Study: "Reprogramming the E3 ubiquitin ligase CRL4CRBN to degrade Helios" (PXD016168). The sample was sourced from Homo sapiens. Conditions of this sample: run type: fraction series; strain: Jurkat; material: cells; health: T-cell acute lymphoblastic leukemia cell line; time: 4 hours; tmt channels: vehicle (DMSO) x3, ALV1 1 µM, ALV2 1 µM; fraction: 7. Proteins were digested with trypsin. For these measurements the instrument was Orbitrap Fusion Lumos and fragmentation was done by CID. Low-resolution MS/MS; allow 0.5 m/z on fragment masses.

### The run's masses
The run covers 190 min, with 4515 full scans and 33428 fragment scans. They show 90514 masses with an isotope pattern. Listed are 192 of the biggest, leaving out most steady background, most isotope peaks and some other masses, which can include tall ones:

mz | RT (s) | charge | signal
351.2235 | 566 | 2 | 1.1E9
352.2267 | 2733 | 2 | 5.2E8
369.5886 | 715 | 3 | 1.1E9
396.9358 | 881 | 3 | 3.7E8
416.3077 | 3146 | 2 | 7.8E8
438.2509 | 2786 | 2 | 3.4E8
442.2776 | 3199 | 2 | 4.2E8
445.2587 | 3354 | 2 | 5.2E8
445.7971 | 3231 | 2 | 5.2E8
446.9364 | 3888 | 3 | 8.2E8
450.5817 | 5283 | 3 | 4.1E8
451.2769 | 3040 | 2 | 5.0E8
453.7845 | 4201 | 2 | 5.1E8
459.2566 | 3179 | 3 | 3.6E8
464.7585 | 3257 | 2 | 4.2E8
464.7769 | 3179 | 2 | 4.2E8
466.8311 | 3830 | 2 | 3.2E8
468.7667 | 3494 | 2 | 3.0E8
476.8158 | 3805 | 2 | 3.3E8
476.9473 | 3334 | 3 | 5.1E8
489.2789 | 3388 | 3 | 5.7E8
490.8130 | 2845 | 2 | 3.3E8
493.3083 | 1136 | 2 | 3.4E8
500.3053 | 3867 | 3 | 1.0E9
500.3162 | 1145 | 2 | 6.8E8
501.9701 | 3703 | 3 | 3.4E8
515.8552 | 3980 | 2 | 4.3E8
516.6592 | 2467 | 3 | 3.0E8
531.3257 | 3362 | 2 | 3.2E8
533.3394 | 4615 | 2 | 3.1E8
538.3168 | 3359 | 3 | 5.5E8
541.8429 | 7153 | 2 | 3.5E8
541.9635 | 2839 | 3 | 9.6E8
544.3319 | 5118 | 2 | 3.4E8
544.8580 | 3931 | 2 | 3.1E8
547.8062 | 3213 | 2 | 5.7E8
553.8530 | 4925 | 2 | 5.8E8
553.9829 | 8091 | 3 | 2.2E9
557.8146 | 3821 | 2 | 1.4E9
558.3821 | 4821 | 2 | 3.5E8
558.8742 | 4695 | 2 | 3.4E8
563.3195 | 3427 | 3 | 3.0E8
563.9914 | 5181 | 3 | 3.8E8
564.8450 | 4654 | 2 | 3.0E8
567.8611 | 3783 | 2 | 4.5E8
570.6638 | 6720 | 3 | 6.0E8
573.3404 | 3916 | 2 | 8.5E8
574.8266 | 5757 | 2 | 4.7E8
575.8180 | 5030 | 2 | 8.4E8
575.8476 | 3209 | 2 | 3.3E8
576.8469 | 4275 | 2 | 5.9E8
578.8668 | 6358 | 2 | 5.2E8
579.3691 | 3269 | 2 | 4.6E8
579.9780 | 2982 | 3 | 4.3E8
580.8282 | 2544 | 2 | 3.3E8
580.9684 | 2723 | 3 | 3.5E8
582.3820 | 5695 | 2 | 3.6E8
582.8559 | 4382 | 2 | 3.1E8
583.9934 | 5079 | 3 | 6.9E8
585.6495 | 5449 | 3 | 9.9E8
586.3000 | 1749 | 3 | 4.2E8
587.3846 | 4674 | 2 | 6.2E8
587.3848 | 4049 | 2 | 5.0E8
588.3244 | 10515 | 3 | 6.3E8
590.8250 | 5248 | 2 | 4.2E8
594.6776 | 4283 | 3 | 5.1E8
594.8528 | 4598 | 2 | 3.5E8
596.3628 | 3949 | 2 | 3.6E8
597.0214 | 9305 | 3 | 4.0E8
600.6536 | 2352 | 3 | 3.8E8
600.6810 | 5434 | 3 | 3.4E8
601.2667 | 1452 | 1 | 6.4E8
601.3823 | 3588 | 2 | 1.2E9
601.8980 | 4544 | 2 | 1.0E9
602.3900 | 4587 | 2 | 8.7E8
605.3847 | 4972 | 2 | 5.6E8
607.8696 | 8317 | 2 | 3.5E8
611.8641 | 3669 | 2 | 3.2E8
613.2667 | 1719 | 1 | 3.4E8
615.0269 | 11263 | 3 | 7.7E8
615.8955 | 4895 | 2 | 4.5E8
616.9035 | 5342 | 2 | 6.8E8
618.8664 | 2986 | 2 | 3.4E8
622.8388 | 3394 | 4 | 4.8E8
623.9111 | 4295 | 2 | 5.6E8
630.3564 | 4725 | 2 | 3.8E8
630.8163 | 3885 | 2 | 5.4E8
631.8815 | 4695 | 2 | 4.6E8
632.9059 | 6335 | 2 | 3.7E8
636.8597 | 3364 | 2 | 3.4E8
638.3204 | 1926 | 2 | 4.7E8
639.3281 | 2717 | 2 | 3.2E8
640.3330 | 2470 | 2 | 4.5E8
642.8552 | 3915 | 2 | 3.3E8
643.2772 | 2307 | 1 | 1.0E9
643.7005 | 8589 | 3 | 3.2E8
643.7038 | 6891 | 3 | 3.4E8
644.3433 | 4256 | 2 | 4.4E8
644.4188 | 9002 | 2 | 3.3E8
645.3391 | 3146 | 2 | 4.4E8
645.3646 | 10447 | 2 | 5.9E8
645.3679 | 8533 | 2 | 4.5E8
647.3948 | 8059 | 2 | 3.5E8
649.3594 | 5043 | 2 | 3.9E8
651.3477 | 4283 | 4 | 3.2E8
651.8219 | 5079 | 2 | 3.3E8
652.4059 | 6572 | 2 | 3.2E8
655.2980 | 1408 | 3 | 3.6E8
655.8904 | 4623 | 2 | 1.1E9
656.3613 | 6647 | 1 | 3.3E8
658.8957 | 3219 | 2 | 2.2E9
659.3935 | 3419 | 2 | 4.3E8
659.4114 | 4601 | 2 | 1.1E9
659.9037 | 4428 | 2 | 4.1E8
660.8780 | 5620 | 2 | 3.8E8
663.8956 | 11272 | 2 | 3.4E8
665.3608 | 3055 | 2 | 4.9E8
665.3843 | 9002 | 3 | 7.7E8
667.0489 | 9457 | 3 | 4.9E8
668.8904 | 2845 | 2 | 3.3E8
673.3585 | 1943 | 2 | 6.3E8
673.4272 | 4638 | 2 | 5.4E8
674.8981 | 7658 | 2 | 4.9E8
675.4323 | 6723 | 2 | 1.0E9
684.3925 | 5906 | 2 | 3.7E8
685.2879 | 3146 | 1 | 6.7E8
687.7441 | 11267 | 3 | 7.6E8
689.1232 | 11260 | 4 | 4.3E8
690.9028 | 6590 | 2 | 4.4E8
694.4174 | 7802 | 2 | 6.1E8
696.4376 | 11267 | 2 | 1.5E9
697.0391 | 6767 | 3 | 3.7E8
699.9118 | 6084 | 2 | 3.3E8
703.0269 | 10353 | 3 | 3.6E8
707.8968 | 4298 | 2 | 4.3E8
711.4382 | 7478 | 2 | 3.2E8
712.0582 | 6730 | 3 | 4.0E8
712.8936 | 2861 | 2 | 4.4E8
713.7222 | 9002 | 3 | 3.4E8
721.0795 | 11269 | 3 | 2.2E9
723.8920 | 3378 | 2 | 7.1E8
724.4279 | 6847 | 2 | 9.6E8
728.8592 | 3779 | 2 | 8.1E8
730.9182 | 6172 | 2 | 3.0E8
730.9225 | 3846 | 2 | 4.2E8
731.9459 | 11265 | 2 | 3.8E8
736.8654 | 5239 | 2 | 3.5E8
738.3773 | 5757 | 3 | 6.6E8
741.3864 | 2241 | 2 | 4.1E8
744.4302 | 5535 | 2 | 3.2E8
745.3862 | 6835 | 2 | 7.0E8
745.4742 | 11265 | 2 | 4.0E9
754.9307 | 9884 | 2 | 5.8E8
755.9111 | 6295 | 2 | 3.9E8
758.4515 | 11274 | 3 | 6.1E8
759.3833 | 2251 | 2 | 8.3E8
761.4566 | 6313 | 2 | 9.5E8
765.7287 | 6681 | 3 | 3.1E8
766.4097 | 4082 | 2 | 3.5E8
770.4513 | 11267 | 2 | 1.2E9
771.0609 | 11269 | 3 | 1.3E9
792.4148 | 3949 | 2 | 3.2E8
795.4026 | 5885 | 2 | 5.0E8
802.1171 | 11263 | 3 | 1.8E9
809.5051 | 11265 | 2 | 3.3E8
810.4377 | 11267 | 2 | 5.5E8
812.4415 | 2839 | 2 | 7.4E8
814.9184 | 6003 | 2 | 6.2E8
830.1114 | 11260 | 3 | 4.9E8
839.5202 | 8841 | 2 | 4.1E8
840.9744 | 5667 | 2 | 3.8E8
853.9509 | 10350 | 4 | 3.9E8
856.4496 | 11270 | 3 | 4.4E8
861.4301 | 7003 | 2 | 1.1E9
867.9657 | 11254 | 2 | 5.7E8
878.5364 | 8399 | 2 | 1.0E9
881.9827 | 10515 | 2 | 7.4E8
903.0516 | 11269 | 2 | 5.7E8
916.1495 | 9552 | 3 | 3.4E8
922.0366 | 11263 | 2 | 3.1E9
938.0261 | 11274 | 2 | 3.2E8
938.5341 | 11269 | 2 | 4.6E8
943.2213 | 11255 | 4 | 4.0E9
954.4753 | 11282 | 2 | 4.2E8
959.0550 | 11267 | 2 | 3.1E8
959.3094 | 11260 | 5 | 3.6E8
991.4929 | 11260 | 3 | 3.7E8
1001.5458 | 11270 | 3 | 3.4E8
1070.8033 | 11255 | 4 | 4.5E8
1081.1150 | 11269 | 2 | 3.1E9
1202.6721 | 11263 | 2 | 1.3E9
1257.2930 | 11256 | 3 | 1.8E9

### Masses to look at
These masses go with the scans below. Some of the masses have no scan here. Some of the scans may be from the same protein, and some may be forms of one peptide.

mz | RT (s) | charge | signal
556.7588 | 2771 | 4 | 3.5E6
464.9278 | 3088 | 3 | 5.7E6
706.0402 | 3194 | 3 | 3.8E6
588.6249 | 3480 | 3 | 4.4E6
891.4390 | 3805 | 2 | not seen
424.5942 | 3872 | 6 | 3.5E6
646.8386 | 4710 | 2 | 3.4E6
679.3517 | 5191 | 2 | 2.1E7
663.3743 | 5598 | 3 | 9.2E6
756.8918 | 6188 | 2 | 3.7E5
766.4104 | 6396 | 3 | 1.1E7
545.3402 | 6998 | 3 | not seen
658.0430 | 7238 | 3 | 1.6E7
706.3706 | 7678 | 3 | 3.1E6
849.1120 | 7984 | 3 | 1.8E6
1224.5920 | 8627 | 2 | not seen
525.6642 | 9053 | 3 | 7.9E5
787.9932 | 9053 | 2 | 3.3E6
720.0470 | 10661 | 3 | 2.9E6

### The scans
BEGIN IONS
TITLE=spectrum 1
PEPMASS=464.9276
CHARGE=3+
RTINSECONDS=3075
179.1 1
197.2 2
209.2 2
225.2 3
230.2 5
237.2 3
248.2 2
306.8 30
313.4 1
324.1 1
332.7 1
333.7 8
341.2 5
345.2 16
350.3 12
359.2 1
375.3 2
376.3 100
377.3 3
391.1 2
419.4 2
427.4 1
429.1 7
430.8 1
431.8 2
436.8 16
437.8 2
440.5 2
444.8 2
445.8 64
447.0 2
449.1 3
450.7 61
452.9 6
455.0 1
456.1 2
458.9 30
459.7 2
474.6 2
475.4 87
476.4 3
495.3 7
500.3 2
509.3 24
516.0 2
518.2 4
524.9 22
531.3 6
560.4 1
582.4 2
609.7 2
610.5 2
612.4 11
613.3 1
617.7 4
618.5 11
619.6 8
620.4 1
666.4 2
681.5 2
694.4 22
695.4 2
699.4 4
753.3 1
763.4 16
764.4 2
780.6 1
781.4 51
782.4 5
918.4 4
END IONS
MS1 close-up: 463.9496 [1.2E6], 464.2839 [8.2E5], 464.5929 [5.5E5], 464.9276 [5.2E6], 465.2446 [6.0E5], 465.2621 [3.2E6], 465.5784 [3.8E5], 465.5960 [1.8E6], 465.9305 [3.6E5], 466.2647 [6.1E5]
Assignments: 376.3 = y1 +K[TMT6plex], 475.4 = y2 +V, 612.4 = y3 +H, 306.8 = y3²⁺, 699.4 = y4 +S, 350.3 = y4²⁺, 524.9 = y6²⁺ +WY, 345.2 = b1 +[TMT6plex]-D, 531.3 = b2 +W, 694.4 = b3 +Y, 781.4 = b4 +S, 918.4 = b5 +H, 509.3 = b6²⁺ +V, 681.5 = y4-H2O, 763.4 = b4-H2O, 450.7 = b5-H2O²⁺, 458.9 = precursor-H2O³⁺, 377.3 = y1 iso1, 476.4 = y2 iso1, 613.3 = y3 iso1, 695.4 = b3 iso1, 764.4 = b4-H2O iso1, 782.4 = b4 iso1
Suggested sequence: [TMT6plex]-DWYSHVK[TMT6plex] - 99%
Protein: Zinc finger and BTB domain-containing protein 11 (ZBTB11, O95625)

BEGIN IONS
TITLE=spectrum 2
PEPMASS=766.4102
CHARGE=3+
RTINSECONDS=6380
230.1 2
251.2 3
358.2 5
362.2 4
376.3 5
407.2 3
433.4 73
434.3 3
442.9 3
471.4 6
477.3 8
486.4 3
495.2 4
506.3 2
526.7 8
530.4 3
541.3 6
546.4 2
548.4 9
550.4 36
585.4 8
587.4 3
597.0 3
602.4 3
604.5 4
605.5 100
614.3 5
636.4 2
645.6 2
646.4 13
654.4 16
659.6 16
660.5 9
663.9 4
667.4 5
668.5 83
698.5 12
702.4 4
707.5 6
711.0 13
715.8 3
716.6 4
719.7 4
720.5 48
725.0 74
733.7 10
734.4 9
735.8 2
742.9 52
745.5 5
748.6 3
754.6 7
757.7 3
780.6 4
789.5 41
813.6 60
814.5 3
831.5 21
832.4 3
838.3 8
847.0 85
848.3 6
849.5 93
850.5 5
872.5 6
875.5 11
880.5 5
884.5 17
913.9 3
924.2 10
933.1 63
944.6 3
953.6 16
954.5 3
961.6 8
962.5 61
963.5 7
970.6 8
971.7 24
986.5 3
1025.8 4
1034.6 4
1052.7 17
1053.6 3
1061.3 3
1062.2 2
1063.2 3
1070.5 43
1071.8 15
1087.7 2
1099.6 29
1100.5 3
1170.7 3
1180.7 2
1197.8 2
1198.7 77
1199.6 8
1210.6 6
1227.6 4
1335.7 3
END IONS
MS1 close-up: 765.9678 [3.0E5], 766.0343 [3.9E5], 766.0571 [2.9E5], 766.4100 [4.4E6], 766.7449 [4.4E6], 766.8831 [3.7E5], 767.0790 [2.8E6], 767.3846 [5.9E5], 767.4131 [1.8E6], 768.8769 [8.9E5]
Assignments: 376.3 = y1 +K[TMT6plex], 433.4 = y2 +G, 548.4 = y3 +D, 605.5 = y4 +G, 720.5 = y5 +D, 849.5 = y6 +E, 962.5 = y7 +L, 1099.6 = y8 +H, 550.4 = y8²⁺, 1227.6 = y9 +Q, 663.9 = y10²⁺ +V, 707.5 = y11²⁺ +S, 742.9 = y12²⁺ +A, 970.6 = y16²⁺, 471.4 = b2 +[TMT6plex]-QL, 585.4 = b3 +N, 698.5 = b4 +L, 813.6 = b5 +D, 884.5 = b6 +A, 971.7 = b7 +S, 1070.5 = b8 +V, 1198.7 = b9 +Q, 1335.7 = b10 +H, 668.5 = b10²⁺, 725.0 = b11²⁺ +L, 789.5 = b12²⁺ +E, 847.0 = b13²⁺ +D, 875.5 = b14²⁺ +G, 933.1 = b15²⁺ +D, 530.4 = y3-H2O, 587.4 = y4-H2O, 702.4 = y5-H2O, 831.5 = y6-H2O, 953.6 = b7-H2O, 1052.7 = b8-H2O, 1180.7 = b9-H2O, 659.6 = b10-H2O²⁺, 838.3 = b13-H2O²⁺, 924.2 = b15-H2O²⁺, 961.6 = b16²⁺ or y16-H2O²⁺, 434.3 = y2 iso1, 814.5 = b5 iso1, 850.5 = y6 iso1, 954.5 = b7-H2O iso1, 963.5 = y7 iso1, 1053.6 = b8-H2O iso1, 1100.5 = y8 iso1, 1199.6 = b9 iso1
Suggested sequence: [TMT6plex]-QLNLDASVQHLEDGDGK[TMT6plex] - 99%
Protein: tRNA-splicing endonuclease subunit Sen54 (TSEN54, Q7Z6J9)

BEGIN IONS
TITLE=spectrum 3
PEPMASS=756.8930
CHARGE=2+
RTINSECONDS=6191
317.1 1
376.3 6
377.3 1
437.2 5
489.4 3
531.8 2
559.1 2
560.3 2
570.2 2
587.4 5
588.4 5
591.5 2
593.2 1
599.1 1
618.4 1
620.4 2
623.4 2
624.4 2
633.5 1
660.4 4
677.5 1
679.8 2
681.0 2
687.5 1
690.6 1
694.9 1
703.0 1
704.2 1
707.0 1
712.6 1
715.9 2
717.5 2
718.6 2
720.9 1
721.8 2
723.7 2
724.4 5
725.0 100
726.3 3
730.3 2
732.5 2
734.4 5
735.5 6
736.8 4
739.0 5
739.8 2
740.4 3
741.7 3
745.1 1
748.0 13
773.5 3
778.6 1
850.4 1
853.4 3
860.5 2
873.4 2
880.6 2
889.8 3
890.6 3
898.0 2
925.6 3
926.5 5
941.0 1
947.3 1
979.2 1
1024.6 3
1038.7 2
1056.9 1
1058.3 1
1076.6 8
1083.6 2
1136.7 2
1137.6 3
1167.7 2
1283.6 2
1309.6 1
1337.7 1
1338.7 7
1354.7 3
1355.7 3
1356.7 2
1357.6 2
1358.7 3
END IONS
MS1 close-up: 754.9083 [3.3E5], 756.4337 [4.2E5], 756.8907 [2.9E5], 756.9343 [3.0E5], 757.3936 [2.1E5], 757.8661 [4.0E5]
Assignments: 437.2 = y3 +FDR, 740.4 = y6 +STD, 853.4 = y7 +I, 660.4 = b4, 773.5 = b5 +I, 860.5 = b6 +S, 1076.6 = b8 +TD, 1338.7 = b10 +FD, 748.0 = precursor-H2O²⁺
Suggested sequence: [TMT6plex]-SLTEISTDFDR - 90%
Protein: Ubiquitin carboxyl-terminal hydrolase CYLD (CYLD, Q9NQC7)

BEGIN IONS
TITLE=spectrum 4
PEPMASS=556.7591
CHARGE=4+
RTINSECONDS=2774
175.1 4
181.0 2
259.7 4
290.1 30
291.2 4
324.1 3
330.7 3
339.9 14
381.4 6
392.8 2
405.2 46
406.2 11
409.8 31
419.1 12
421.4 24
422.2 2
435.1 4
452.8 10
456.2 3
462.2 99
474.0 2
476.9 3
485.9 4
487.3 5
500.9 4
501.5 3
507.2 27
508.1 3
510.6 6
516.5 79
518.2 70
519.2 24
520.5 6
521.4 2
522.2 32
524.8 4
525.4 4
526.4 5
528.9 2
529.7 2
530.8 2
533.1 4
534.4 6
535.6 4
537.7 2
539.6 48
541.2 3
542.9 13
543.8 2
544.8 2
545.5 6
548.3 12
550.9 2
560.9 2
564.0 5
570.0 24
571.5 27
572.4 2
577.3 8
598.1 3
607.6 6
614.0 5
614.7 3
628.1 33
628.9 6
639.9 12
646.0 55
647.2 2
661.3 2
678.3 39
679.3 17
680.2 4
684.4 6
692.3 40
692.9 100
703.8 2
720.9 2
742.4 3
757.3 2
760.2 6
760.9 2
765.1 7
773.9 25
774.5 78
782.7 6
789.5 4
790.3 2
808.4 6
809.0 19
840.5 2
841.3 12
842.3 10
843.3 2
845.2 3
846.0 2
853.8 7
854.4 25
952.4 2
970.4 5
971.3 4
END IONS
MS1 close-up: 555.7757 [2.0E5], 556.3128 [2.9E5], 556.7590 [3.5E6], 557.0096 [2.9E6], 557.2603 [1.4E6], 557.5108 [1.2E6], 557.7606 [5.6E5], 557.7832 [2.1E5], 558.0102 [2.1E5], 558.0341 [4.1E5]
Assignments: 175.1 = y1 +R, 290.1 = y2 +D, 405.2 = y3 +D, 518.2 = y4 +L, 678.3 = y5 +C[Carbamidomethyl], 339.9 = y5²⁺, 841.3 = y6 +Y, 421.4 = y6²⁺, 970.4 = y7 +E, 789.5 = y12²⁺, 487.3 = b3 +[TMT6plex]-ASV, 571.5 = b8²⁺, 628.1 = b9²⁺ +I, 419.1 = b9³⁺, 692.3 = b10²⁺ +E, 462.2 = b10³⁺, 773.9 = b11²⁺ +Y, 516.5 = b11³⁺, 646.0 = b14³⁺ +C[Carbamidomethyl]LD, 406.2 = y3 iso1, 519.2 = y4 iso1, 679.3 = y5 iso1
Suggested sequence: [TMT6plex]-ASVC[Carbamidomethyl]HYHGIEYC[Carbamidomethyl]LDDR - 99%
Protein: Mdm2-binding protein (MTBP, Q96DY7)

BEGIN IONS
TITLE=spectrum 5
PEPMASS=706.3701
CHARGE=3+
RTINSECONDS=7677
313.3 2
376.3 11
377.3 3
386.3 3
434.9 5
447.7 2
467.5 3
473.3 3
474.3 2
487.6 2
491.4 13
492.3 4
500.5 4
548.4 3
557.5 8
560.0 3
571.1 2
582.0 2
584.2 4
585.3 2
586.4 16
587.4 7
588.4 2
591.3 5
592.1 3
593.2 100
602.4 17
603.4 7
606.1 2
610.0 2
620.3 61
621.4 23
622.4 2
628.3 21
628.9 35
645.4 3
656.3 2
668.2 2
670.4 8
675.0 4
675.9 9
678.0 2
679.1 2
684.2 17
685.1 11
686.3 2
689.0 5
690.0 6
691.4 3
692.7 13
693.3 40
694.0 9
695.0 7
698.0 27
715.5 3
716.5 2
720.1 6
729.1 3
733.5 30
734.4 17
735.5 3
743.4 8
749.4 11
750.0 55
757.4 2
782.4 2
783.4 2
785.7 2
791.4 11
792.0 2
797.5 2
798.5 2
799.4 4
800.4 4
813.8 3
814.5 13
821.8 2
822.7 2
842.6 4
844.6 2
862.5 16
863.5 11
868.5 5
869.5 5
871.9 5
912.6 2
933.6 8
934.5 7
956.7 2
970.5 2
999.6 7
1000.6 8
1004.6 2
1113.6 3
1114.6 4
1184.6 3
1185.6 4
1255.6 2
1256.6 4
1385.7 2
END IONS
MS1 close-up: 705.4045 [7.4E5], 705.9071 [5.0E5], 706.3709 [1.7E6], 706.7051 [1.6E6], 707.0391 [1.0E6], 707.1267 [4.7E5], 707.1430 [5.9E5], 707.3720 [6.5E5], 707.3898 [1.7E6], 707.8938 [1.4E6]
Assignments: 376.3 = y1 +K[TMT6plex], 491.4 = y2 +D, 620.3 = y3 +T[Formyl], 733.5 = y4 +I, 862.5 = y5 +E, 933.6 = y6 +A, 1004.6 = y7 +A, 560.0 = y8²⁺ +N, 586.4 = b3 +[TMT6plex]-QDL, 797.5 = b5 +PN, 868.5 = b6 +A, 999.6 = b7 +M, 1113.6 = b8 +N, 1184.6 = b9 +A, 593.2 = b9²⁺, 1255.6 = b10 +A, 628.3 = b10²⁺, 692.7 = b11²⁺ +E, 749.4 = b12²⁺ +I, 602.4 = y3-H2O, 715.5 = y4-H2O, 844.6 = y5-H2O, 377.3 = y1 iso1, 492.3 = y2 iso1, 587.4 = b3 iso1, 621.4 = y3 iso1, 734.4 = y4 iso1, 863.5 = y5 iso1
Suggested sequence: [TMT6plex]-QDLPNAMNAAEIT[Formyl]DK[TMT6plex] - 90%
Protein: ADP-ribosylation factor 1 (ARF1, P84077) (or a close relative)

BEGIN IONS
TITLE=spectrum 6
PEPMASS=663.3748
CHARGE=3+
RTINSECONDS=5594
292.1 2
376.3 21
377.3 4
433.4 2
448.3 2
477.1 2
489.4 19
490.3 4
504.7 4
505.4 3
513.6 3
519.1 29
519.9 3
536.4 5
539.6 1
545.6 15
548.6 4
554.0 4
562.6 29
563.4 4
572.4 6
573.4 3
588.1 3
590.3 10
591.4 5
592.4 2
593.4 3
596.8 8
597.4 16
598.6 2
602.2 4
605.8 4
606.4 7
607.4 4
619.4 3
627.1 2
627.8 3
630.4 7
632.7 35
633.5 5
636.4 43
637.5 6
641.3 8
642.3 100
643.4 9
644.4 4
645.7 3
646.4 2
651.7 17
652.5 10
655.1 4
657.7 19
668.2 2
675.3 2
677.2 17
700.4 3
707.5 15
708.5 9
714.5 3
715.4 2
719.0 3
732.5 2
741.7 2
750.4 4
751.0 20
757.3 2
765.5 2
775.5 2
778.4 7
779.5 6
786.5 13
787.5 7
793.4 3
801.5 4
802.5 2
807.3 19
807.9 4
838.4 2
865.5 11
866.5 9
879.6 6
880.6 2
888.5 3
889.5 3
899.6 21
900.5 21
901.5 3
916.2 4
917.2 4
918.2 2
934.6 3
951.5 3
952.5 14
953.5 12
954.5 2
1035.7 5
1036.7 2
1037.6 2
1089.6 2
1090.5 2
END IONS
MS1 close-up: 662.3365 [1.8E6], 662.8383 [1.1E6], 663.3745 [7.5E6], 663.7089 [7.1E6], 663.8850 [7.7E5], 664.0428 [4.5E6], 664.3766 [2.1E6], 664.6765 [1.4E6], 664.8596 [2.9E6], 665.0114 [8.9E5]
Assignments: 376.3 = y1 +K[TMT6plex], 489.4 = y2 +L, 636.4 = y3 +M[Oxidation], 707.5 = y4 +A, 778.4 = y5 +A, 865.5 = y6 +S, 952.5 = y7 +S, 1089.6 = y8 +H, 545.6 = y8²⁺, 651.7 = y10²⁺ +VL, 590.3 = b3 +[TMT6plex]-C[Carbamidomethyl]SI, 786.5 = b5 +PV, 899.6 = b6 +L, 519.1 = b7²⁺ +H, 562.6 = b8²⁺ +S, 641.3 = b10²⁺ +SA, 677.2 = b11²⁺ +A, 750.4 = b12²⁺ +M[Oxidation], 807.3 = b13²⁺ +L, 619.4 = y3-NH3, 642.3 = y10-H2O²⁺, 572.4 = b3-H2O, 632.7 = b10-H2O²⁺, 657.7 = precursor-H2O³⁺, 377.3 = y1 iso1, 490.3 = y2 iso1, 573.4 = b3-H2O iso1, 637.5 = y3 iso1, 708.5 = y4 iso1, 787.5 = b5 iso1
Suggested sequence: [TMT6plex]-C[Carbamidomethyl]SIPVLHSSAAM[Oxidation]LK[TMT6plex] - 99%
Protein: Bystin (BYSL, Q13895)

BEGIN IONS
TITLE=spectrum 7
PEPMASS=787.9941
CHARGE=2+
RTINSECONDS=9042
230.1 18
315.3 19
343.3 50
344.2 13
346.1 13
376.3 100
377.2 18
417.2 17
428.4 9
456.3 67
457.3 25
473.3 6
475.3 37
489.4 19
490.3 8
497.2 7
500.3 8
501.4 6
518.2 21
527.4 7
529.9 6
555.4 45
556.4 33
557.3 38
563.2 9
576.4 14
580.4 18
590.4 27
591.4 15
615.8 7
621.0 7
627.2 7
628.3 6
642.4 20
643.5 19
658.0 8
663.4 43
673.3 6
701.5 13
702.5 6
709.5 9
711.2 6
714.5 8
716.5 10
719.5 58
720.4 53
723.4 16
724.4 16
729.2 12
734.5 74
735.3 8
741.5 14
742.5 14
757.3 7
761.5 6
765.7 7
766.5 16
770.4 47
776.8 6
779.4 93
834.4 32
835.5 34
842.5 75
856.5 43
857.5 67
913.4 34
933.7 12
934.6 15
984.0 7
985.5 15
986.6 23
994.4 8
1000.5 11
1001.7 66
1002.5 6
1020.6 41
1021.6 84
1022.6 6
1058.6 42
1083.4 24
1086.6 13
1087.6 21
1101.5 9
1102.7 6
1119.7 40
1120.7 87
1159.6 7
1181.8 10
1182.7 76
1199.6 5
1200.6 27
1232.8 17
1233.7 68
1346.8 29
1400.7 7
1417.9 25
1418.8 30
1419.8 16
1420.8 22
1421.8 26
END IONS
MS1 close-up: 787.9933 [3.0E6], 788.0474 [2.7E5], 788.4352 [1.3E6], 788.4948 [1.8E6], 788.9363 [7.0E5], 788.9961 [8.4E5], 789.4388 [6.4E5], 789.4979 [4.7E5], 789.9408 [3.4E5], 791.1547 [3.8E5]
Assignments: 376.3 = y1 +K[TMT6plex], 489.4 = y2 +I, 590.4 = y3 +T, 719.5 = y4 +E, 834.4 = y5 +D, 933.7 = y6 +V, 1020.6 = y7 +S, 1119.7 = y8 +V, 1232.8 = y9 +I, 343.3 = b1 +[TMT6plex]-L, 456.3 = b2 +I, 555.4 = b3 +V, 642.4 = b4 +S, 741.5 = b5 +V, 856.5 = b6 +D, 985.5 = b7 +E, 1086.6 = b8 +T, 1199.6 = b9 +I, 701.5 = y4-H2O, 1102.7 = y8-NH3, 723.4 = b5-H2O, 1181.8 = b9-H2O, 315.3 = a1, 428.4 = a2, 527.4 = a3, 377.2 = y1 iso1, 457.3 = b2 iso1, 490.3 = y2 iso1
Suggested sequence: [TMT6plex]-LIVSVDETIK[TMT6plex] - 99%
Protein: T-complex protein 1 subunit eta (CCT7, Q99832)

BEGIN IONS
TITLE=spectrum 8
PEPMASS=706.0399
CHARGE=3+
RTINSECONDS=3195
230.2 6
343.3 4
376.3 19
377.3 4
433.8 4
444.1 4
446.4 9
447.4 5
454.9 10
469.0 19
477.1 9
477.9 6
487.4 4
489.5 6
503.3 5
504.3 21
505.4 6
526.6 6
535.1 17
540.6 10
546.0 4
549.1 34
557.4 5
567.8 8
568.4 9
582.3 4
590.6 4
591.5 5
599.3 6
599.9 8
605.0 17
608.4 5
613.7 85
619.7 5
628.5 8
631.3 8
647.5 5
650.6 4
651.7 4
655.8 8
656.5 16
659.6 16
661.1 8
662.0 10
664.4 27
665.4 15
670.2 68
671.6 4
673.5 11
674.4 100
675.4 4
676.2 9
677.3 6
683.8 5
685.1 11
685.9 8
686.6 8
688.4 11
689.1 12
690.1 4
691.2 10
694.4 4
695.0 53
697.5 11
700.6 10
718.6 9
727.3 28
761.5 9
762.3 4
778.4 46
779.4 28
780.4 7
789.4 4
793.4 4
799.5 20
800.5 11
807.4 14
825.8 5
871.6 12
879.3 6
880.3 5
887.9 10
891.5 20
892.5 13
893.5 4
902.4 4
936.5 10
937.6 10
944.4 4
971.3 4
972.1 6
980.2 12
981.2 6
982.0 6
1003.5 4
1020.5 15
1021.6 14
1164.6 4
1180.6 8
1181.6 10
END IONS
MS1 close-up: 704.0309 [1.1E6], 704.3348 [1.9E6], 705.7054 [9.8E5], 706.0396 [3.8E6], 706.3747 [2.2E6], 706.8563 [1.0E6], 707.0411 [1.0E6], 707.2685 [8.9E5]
Assignments: 376.3 = y1 +K[TMT6plex], 504.3 = y2 +Q, 664.4 = y3 +C[Carbamidomethyl], 778.4 = y4 +N, 891.5 = y5 +I, 446.4 = y5²⁺, 1020.5 = y6 +E, 1180.6 = y7 +C[Carbamidomethyl], 659.6 = y8²⁺ +H, 343.3 = b1 +[TMT6plex]-I, 557.4 = b3 +TI, 628.5 = b4 +A, 799.5 = b6 +GN, 936.5 = b7 +H, 469.0 = b7²⁺, 549.1 = b8²⁺ +C[Carbamidomethyl], 613.7 = b9²⁺ +E, 670.2 = b10²⁺ +I, 727.3 = b11²⁺ +N, 807.4 = b12²⁺ +C[Carbamidomethyl], 487.4 = y2-NH3, 1003.5 = y6-NH3, 377.3 = y1 iso1, 505.4 = y2 iso1, 665.4 = y3 iso1, 779.4 = y4 iso1, 800.5 = b6 iso1, 892.5 = y5 iso1
Suggested sequence: [TMT6plex]-ITIAGNHC[Carbamidomethyl]EINC[Carbamidomethyl]QK[TMT6plex] - 99%
Protein: Mdm2-binding protein (MTBP, Q96DY7)

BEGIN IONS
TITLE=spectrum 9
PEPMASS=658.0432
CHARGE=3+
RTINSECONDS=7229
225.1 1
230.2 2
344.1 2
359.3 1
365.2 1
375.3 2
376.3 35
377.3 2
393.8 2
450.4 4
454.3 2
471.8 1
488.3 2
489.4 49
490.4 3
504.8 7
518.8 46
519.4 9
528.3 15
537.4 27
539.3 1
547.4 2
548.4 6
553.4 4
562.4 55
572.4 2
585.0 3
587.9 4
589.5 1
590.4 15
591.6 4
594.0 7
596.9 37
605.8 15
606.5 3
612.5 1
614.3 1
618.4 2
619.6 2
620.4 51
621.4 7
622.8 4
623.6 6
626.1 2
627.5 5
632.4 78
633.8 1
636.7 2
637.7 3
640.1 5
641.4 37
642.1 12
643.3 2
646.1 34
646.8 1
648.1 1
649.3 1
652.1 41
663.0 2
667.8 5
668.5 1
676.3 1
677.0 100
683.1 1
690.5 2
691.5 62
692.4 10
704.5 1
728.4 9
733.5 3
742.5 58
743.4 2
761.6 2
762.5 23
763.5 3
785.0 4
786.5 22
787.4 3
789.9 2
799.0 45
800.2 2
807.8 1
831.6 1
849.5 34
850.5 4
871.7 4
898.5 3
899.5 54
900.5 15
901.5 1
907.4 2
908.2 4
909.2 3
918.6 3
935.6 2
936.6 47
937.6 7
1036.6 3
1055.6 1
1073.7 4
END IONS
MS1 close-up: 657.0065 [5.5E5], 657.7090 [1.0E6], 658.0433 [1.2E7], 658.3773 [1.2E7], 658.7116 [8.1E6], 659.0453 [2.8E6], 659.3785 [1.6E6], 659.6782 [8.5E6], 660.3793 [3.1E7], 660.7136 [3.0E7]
Compared with scan 6, this peptide measures about 15.99 Da lighter. The peaks in common include that scan's b3, b5, b6, b7²⁺, b10²⁺, b11²⁺, y1 and y2. Moved by the same mass, divided by the ion's charge: that scan's b12²⁺ to 742.5, b13²⁺ to 799.0, y3 to 620.4, y4 to 691.5, y5 to 762.5.
Assignments: 376.3 = y1 +K[TMT6plex], 489.4 = y2 +L, 620.4 = y3 +M, 691.5 = y4 +A, 762.5 = y5 +A, 849.5 = y6 +S, 936.6 = y7 +S, 1073.7 = y8 +H, 537.4 = y8²⁺, 594.0 = y9²⁺ +L, 590.4 = b3 +[TMT6plex]-C[Carbamidomethyl]SI, 786.5 = b5 +PV, 899.5 = b6 +L, 1036.6 = b7 +H, 518.8 = b7²⁺, 605.8 = b9²⁺ +SS, 641.4 = b10²⁺ +A, 677.0 = b11²⁺ +A, 742.5 = b12²⁺ +M, 799.0 = b13²⁺ +L, 918.6 = y7-H2O, 553.4 = b8-H2O²⁺, 596.9 = b9-H2O²⁺, 632.4 = b10-H2O²⁺, 733.5 = b12-H2O²⁺, 528.3 = y8-H2O²⁺ or y13³⁺, 562.4 = b8²⁺ or a3, 652.1 = precursor-H2O³⁺, 377.3 = y1 iso1, 490.4 = y2 iso1, 621.4 = y3 iso1, 692.4 = y4 iso1, 763.5 = y5 iso1, 787.4 = b5 iso1, 850.5 = y6 iso1, 900.5 = b6 iso1, 937.6 = y7 iso1
Suggested sequence: [TMT6plex]-C[Carbamidomethyl]SIPVLHSSAAMLK[TMT6plex] - 99%
Protein: Bystin (BYSL, Q13895)

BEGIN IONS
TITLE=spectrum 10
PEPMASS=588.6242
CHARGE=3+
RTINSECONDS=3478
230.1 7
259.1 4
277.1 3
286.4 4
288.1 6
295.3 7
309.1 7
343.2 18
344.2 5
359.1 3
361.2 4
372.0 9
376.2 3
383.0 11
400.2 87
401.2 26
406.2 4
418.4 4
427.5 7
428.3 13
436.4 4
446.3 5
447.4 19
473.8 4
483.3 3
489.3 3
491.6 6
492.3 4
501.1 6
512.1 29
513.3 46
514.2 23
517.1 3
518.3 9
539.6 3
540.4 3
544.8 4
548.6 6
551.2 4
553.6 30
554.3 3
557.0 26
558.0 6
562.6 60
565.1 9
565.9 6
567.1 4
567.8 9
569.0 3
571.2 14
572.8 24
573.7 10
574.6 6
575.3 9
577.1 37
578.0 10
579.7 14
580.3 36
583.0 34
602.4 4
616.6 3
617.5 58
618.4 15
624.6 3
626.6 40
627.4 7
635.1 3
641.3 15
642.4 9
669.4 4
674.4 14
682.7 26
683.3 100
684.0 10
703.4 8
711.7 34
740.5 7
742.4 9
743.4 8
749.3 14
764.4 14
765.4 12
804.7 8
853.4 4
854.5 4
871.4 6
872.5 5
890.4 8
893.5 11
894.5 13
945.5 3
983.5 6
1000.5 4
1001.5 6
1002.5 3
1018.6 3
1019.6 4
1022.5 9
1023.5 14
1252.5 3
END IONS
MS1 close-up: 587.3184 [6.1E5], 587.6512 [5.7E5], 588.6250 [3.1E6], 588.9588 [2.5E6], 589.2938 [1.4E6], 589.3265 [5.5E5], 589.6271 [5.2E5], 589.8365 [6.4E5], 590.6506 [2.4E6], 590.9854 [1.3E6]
Assignments: none made
Suggested sequence: no reliable match

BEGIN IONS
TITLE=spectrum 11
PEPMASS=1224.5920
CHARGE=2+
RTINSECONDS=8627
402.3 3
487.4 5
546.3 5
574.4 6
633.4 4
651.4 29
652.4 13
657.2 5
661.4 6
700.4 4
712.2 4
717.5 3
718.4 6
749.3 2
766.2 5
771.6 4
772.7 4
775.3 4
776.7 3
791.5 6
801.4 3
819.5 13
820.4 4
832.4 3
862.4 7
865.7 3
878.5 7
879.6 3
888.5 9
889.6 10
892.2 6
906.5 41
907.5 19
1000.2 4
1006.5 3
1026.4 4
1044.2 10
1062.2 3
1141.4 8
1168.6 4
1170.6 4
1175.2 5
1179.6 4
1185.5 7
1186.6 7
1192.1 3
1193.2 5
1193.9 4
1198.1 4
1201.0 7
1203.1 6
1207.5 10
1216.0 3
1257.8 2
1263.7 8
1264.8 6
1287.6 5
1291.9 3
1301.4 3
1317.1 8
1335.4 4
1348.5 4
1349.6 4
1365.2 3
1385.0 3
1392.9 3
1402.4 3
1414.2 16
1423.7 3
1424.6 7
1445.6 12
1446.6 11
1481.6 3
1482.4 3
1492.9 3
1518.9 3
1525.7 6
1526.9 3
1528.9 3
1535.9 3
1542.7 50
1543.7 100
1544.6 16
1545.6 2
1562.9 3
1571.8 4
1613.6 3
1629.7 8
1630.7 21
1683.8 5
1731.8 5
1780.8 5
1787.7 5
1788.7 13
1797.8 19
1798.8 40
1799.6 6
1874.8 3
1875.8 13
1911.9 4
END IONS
Assignments: 651.4 = y5, 1185.5 = y9, 1445.6 = y11 +PY, 1542.7 = y12 +P, 1629.7 = y13 +S, 1787.7 = y15 +GT, 1874.8 = y16 +S, 487.4 = b3 +[TMT6plex]-SIG, 574.4 = b4 +S, 661.4 = b5 +S, 718.4 = b6 +G, 819.5 = b7 +T, 906.5 = b8 +S, 1263.7 = b11 +PPY, 1423.7 = b12 +C[Carbamidomethyl], 1797.8 = b15 +C[Carbamidomethyl]VD, 1168.6 = y9-NH3, 1525.7 = y12-NH3, 700.4 = b6-H2O, 801.4 = b7-H2O, 888.5 = b8-H2O, 402.3 = a2, 546.3 = a4, 791.5 = a7, 878.5 = a8, 652.4 = y5 iso1, 820.4 = b7 iso1, 907.5 = b8 iso1, 1264.8 = b11 iso1, 1446.6 = y11 iso1
Suggested sequence: [TMT6plex]-SIGSSGTSPPYC[Carbamidomethyl]C[Carbamidomethyl]VDLYSLR - 99%
Protein: BCAS3 microtubule associated cell migration factor (BCAS3, Q9H6U6)

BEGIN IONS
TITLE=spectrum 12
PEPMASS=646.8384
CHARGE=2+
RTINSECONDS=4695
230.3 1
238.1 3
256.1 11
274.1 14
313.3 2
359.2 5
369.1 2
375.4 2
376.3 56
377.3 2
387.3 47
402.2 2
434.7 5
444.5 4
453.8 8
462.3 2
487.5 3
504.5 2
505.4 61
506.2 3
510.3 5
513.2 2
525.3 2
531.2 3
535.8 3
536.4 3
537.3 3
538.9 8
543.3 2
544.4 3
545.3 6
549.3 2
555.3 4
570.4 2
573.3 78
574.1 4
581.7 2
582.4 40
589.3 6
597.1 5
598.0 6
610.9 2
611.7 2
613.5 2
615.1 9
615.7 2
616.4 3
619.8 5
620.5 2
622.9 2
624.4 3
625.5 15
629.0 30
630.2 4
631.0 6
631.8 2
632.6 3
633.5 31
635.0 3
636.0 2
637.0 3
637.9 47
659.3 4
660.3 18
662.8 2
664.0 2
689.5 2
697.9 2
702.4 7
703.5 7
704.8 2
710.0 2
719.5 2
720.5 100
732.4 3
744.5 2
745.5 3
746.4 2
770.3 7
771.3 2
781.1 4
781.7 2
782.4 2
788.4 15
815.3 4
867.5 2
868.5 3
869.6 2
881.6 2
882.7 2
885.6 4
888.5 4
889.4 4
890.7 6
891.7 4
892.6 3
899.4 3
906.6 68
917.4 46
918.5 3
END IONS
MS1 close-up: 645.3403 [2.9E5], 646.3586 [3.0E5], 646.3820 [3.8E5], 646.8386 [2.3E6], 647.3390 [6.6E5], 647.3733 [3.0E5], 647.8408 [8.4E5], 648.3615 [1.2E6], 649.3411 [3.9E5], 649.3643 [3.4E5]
Assignments: 376.3 = y1 +K[TMT6plex], 505.4 = y2 +E, 633.5 = y3 +Q, 720.5 = y4 +S, 906.6 = y5 +W, 453.8 = y5²⁺, 538.9 = y7²⁺ +GL, 582.4 = y8²⁺ +S, 274.1 = b3 +[Acetyl]-SSG, 387.3 = b4 +L, 573.3 = b5 +W, 660.3 = b6 +S, 788.4 = b7 +Q, 917.4 = b8 +E, 616.4 = y3-NH3, 702.4 = y4-H2O, 888.5 = y5-H2O, 256.1 = b3-H2O, 555.3 = b5-H2O, 770.3 = b7-H2O, 899.4 = b8-H2O, 545.3 = a5, 637.9 = precursor-H2O²⁺, 377.3 = y1 iso1, 918.5 = b8 iso1
Suggested sequence: [Acetyl]-SSGLWSQEK[TMT6plex] - 99%
Protein: Ubiquitin carboxyl-terminal hydrolase CYLD (CYLD, Q9NQC7)

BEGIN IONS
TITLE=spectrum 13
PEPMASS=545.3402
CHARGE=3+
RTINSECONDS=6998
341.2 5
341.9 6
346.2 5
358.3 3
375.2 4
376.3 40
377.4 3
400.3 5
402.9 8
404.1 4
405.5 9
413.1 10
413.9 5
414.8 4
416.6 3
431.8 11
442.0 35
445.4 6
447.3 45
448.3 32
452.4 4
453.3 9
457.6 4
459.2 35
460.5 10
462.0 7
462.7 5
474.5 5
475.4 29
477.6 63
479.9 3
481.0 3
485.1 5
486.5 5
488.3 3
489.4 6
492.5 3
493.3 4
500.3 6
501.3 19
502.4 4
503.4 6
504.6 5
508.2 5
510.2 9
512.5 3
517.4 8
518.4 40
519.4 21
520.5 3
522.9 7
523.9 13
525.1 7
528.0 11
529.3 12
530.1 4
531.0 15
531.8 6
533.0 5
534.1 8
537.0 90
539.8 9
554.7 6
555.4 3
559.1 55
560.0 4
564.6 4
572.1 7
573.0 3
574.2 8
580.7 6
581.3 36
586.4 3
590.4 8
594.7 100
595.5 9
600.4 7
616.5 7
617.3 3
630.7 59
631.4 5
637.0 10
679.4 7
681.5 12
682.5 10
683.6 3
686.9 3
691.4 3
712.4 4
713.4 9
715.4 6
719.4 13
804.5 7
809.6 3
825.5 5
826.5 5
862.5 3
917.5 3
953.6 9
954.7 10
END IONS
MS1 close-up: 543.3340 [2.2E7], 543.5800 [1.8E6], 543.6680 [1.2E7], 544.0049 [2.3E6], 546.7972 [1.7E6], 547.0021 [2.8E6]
Assignments: 447.3 = y2 +K[TMT6plex]A, 518.4 = y3 +A, 681.5 = y4 +Y, 809.6 = y6 +GA, 405.5 = y6²⁺, 358.3 = b1 +[TMT6plex]-Q, 712.4 = b4 +QLL, 825.5 = b5 +I, 442.0 = b6²⁺ +G, 953.6 = b7 +A, 477.6 = b7²⁺, 559.1 = b8²⁺ +Y, 594.7 = b9²⁺ +A, 501.3 = y3-NH3, 581.3 = b3-H2O, 502.4 = y3-NH3 iso1
Suggested sequence: [TMT6plex]-QQLLIGAYAK[TMT6plex]A - 99%
Protein: T-complex protein 1 subunit eta (CCT7, Q99832)

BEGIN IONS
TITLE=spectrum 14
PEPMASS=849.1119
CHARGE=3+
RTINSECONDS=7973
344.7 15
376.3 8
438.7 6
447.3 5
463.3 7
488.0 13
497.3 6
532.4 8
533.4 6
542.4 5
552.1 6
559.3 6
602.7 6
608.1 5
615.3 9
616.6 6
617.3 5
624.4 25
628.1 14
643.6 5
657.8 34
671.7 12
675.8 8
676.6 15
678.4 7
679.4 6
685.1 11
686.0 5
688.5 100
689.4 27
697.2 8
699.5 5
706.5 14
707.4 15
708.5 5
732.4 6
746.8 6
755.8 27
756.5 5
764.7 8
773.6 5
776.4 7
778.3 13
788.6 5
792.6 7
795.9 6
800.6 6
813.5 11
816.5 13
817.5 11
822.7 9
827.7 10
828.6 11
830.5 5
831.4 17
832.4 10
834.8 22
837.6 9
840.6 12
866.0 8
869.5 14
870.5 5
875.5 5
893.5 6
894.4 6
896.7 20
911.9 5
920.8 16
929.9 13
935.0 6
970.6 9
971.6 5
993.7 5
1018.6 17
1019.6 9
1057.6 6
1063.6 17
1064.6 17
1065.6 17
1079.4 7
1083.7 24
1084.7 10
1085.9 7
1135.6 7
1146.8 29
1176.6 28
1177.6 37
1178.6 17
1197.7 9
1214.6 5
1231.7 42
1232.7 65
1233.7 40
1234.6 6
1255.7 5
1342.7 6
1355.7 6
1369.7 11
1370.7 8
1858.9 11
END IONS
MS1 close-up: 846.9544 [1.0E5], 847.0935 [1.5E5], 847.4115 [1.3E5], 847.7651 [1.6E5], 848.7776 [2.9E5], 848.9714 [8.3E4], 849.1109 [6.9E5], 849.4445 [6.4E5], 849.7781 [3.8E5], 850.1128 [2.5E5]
Assignments: 376.3 = y1 +K[TMT6plex], 463.3 = y2 +S, 688.5 = y4 +PQ, 816.5 = y5 +Q, 1018.6 = y7 +DS, 788.6 = y13²⁺, 559.3 = b3 +[TMT6plex]-SEL, 706.5 = b4 +F, 869.5 = b5 +Y, 970.6 = b6 +T, 1083.7 = b7 +L, 1197.7 = b8 +N, 628.1 = b9²⁺ +G, 671.7 = b10²⁺ +S, 764.7 = b12²⁺ +SV, 929.9 = b15²⁺ +DSQ, 1065.6 = b7-H2O, 920.8 = y15²⁺ or b15-H2O²⁺, 689.4 = y4 iso1, 870.5 = b5 iso1, 971.6 = b6 iso1, 1019.6 = y7 iso1, 1084.7 = b7 iso1
Suggested sequence: [TMT6plex]-SELFYTLNGSSVDSQPQSK[TMT6plex] - 99%
Protein: Ubiquitin carboxyl-terminal hydrolase CYLD (CYLD, Q9NQC7)

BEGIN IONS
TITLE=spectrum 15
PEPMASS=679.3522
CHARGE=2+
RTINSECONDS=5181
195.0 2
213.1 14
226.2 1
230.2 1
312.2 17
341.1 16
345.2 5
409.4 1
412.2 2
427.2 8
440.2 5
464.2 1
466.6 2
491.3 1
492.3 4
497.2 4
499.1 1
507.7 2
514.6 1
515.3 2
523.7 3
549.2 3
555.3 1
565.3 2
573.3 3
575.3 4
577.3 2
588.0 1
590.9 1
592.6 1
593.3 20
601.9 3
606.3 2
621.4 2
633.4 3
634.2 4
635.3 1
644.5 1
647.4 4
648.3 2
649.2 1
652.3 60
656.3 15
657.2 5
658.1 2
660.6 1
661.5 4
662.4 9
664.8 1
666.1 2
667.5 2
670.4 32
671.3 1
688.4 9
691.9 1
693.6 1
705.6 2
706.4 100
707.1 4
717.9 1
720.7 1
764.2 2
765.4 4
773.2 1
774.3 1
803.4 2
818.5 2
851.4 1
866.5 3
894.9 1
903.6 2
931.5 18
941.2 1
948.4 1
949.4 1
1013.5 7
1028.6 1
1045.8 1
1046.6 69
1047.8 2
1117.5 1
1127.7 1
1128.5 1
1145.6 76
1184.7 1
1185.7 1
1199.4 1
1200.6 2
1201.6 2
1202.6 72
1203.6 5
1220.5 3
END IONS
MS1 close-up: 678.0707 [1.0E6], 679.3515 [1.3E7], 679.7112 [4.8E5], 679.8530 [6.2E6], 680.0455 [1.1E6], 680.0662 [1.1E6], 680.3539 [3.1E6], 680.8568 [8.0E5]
Assignments: 213.1 = y2 +GH, 312.2 = y3 +V, 427.2 = y4 +D, 652.3 = y6 +PQ, 765.4 = y7 +L, 866.5 = y8 +T, 1013.5 = y9 +F, 345.2 = b1 +[TMT6plex]-D, 492.3 = b2 +F, 593.3 = b3 +T, 706.4 = b4 +L, 931.5 = b6 +PQ, 1046.6 = b7 +D, 1145.6 = b8 +V, 1202.6 = b9 +G, 634.2 = y6-H2O, 575.3 = b3-H2O, 688.4 = b4-H2O, 670.4 = precursor-H2O²⁺, 1203.6 = b9 iso1
Suggested sequence: [TMT6plex]-DFTLPQDVGH - 99%
Protein: tRNA-splicing endonuclease subunit Sen54 (TSEN54, Q7Z6J9)

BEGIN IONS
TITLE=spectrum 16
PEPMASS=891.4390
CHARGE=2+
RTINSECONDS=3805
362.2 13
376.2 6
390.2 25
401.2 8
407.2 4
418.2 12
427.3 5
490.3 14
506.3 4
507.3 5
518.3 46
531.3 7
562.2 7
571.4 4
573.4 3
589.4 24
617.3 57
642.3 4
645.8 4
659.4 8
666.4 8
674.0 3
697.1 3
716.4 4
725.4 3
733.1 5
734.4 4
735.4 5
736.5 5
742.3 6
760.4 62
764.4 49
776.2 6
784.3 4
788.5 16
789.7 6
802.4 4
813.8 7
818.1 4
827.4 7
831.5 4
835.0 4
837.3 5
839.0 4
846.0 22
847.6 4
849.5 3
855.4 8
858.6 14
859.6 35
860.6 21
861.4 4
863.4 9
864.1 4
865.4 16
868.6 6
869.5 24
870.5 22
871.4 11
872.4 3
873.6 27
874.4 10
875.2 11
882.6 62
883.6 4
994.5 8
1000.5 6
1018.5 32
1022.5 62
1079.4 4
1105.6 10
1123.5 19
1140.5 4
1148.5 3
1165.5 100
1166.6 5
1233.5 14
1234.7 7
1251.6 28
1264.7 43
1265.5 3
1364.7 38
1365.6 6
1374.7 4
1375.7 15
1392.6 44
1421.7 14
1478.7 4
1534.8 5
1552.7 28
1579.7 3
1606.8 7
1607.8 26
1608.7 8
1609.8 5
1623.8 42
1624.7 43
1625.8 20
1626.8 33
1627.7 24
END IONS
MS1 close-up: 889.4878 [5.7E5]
Assignments: 418.2 = y4, 531.3 = y5 +I, 659.4 = y6 +Q, 760.4 = y7 +T, 1018.5 = y9 +EE, 1165.5 = y10 +F, 1264.7 = y11 +V, 1392.6 = y12 +Q, 390.2 = b1 +[TMT6plex]-C[Carbamidomethyl], 518.3 = b2 +Q, 617.3 = b3 +V, 764.4 = b4 +F, 1022.5 = b6 +EE, 1123.5 = b7 +T, 1251.6 = b8 +Q, 1364.7 = b9 +I, 1421.7 = b10 +G, 1478.7 = b11 +G, 1607.8 = b12 +E, 401.2 = y4-NH3, 642.3 = y6-NH3, 742.3 = y7-H2O, 1000.5 = y9-H2O, 1148.5 = y10-NH3, 1374.7 = y12-H2O, 1375.7 = y12-NH3, 1105.6 = b7-H2O, 1233.5 = b8-H2O, 362.2 = a1, 490.3 = a2, 589.4 = a3, 736.5 = a4, 865.4 = a5, 994.5 = a6, 882.6 = precursor-H2O²⁺, 1166.6 = y10 iso1, 1265.5 = y11 iso1, 1365.6 = b9 iso1, 1608.7 = b12 iso1
Suggested sequence: [TMT6plex]-C[Carbamidomethyl]QVFEETQIGGER - 99%
Protein: T-complex protein 1 subunit eta (CCT7, Q99832)

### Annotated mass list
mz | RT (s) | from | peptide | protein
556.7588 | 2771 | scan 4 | [TMT6plex]-ASVC[Carbamidomethyl]HYHGIEYC[Carbamidomethyl]LDDR | MTBP
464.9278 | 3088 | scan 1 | [TMT6plex]-DWYSHVK[TMT6plex] | ZBTB11
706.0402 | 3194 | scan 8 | [TMT6plex]-ITIAGNHC[Carbamidomethyl]EINC[Carbamidomethyl]QK[TMT6plex] | MTBP
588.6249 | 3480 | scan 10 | unlabelled | -
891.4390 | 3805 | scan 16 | [TMT6plex]-C[Carbamidomethyl]QVFEETQIGGER | CCT7
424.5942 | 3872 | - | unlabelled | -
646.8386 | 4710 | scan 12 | [Acetyl]-SSGLWSQEK[TMT6plex] | CYLD
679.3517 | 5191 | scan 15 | [TMT6plex]-DFTLPQDVGH | TSEN54
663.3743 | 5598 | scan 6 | [TMT6plex]-C[Carbamidomethyl]SIPVLHSSAAM[Oxidation]LK[TMT6plex] | BYSL
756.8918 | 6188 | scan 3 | [TMT6plex]-SLTEISTDFDR | CYLD
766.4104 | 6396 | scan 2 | [TMT6plex]-QLNLDASVQHLEDGDGK[TMT6plex] | TSEN54
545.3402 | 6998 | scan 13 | [TMT6plex]-QQLLIGAYAK[TMT6plex]A | CCT7
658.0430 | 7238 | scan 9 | [TMT6plex]-C[Carbamidomethyl]SIPVLHSSAAMLK[TMT6plex] | BYSL
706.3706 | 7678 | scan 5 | [TMT6plex]-QDLPNAMNAAEIT[Formyl]DK[TMT6plex] | ARF1 (or a close relative)
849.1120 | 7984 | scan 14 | [TMT6plex]-SELFYTLNGSSVDSQPQSK[TMT6plex] | CYLD
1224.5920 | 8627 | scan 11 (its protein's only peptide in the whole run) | [TMT6plex]-SIGSSGTSPPYC[Carbamidomethyl]C[Carbamidomethyl]VDLYSLR | BCAS3 (rests on one peptide)
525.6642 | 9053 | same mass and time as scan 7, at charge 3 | [TMT6plex]-LIVSVDETIK[TMT6plex] | CCT7
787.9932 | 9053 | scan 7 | [TMT6plex]-LIVSVDETIK[TMT6plex] | CCT7
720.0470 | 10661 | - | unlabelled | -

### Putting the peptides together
- Scans 2 and 15: 2 peptides of tRNA-splicing endonuclease subunit Sen54 (TSEN54, Q7Z6J9). These scans cover residues 183-199 and 517-526 of its 526 residues.
- Scans 3, 12 and 14: 3 peptides of Ubiquitin carboxyl-terminal hydrolase CYLD (CYLD, Q9NQC7). These scans cover residues 2-10, 352-370 and 387-397 of its 956 residues.
- Scans 4 and 8: 2 peptides of Mdm2-binding protein (MTBP, Q96DY7). These scans cover residues 201-214 and 651-666 of its 904 residues.
- Scans 7, 13 and 16: 3 peptides of T-complex protein 1 subunit eta (CCT7, Q99832). These scans cover residues 345-357, 431-441 and 512-521 of its 543 residues.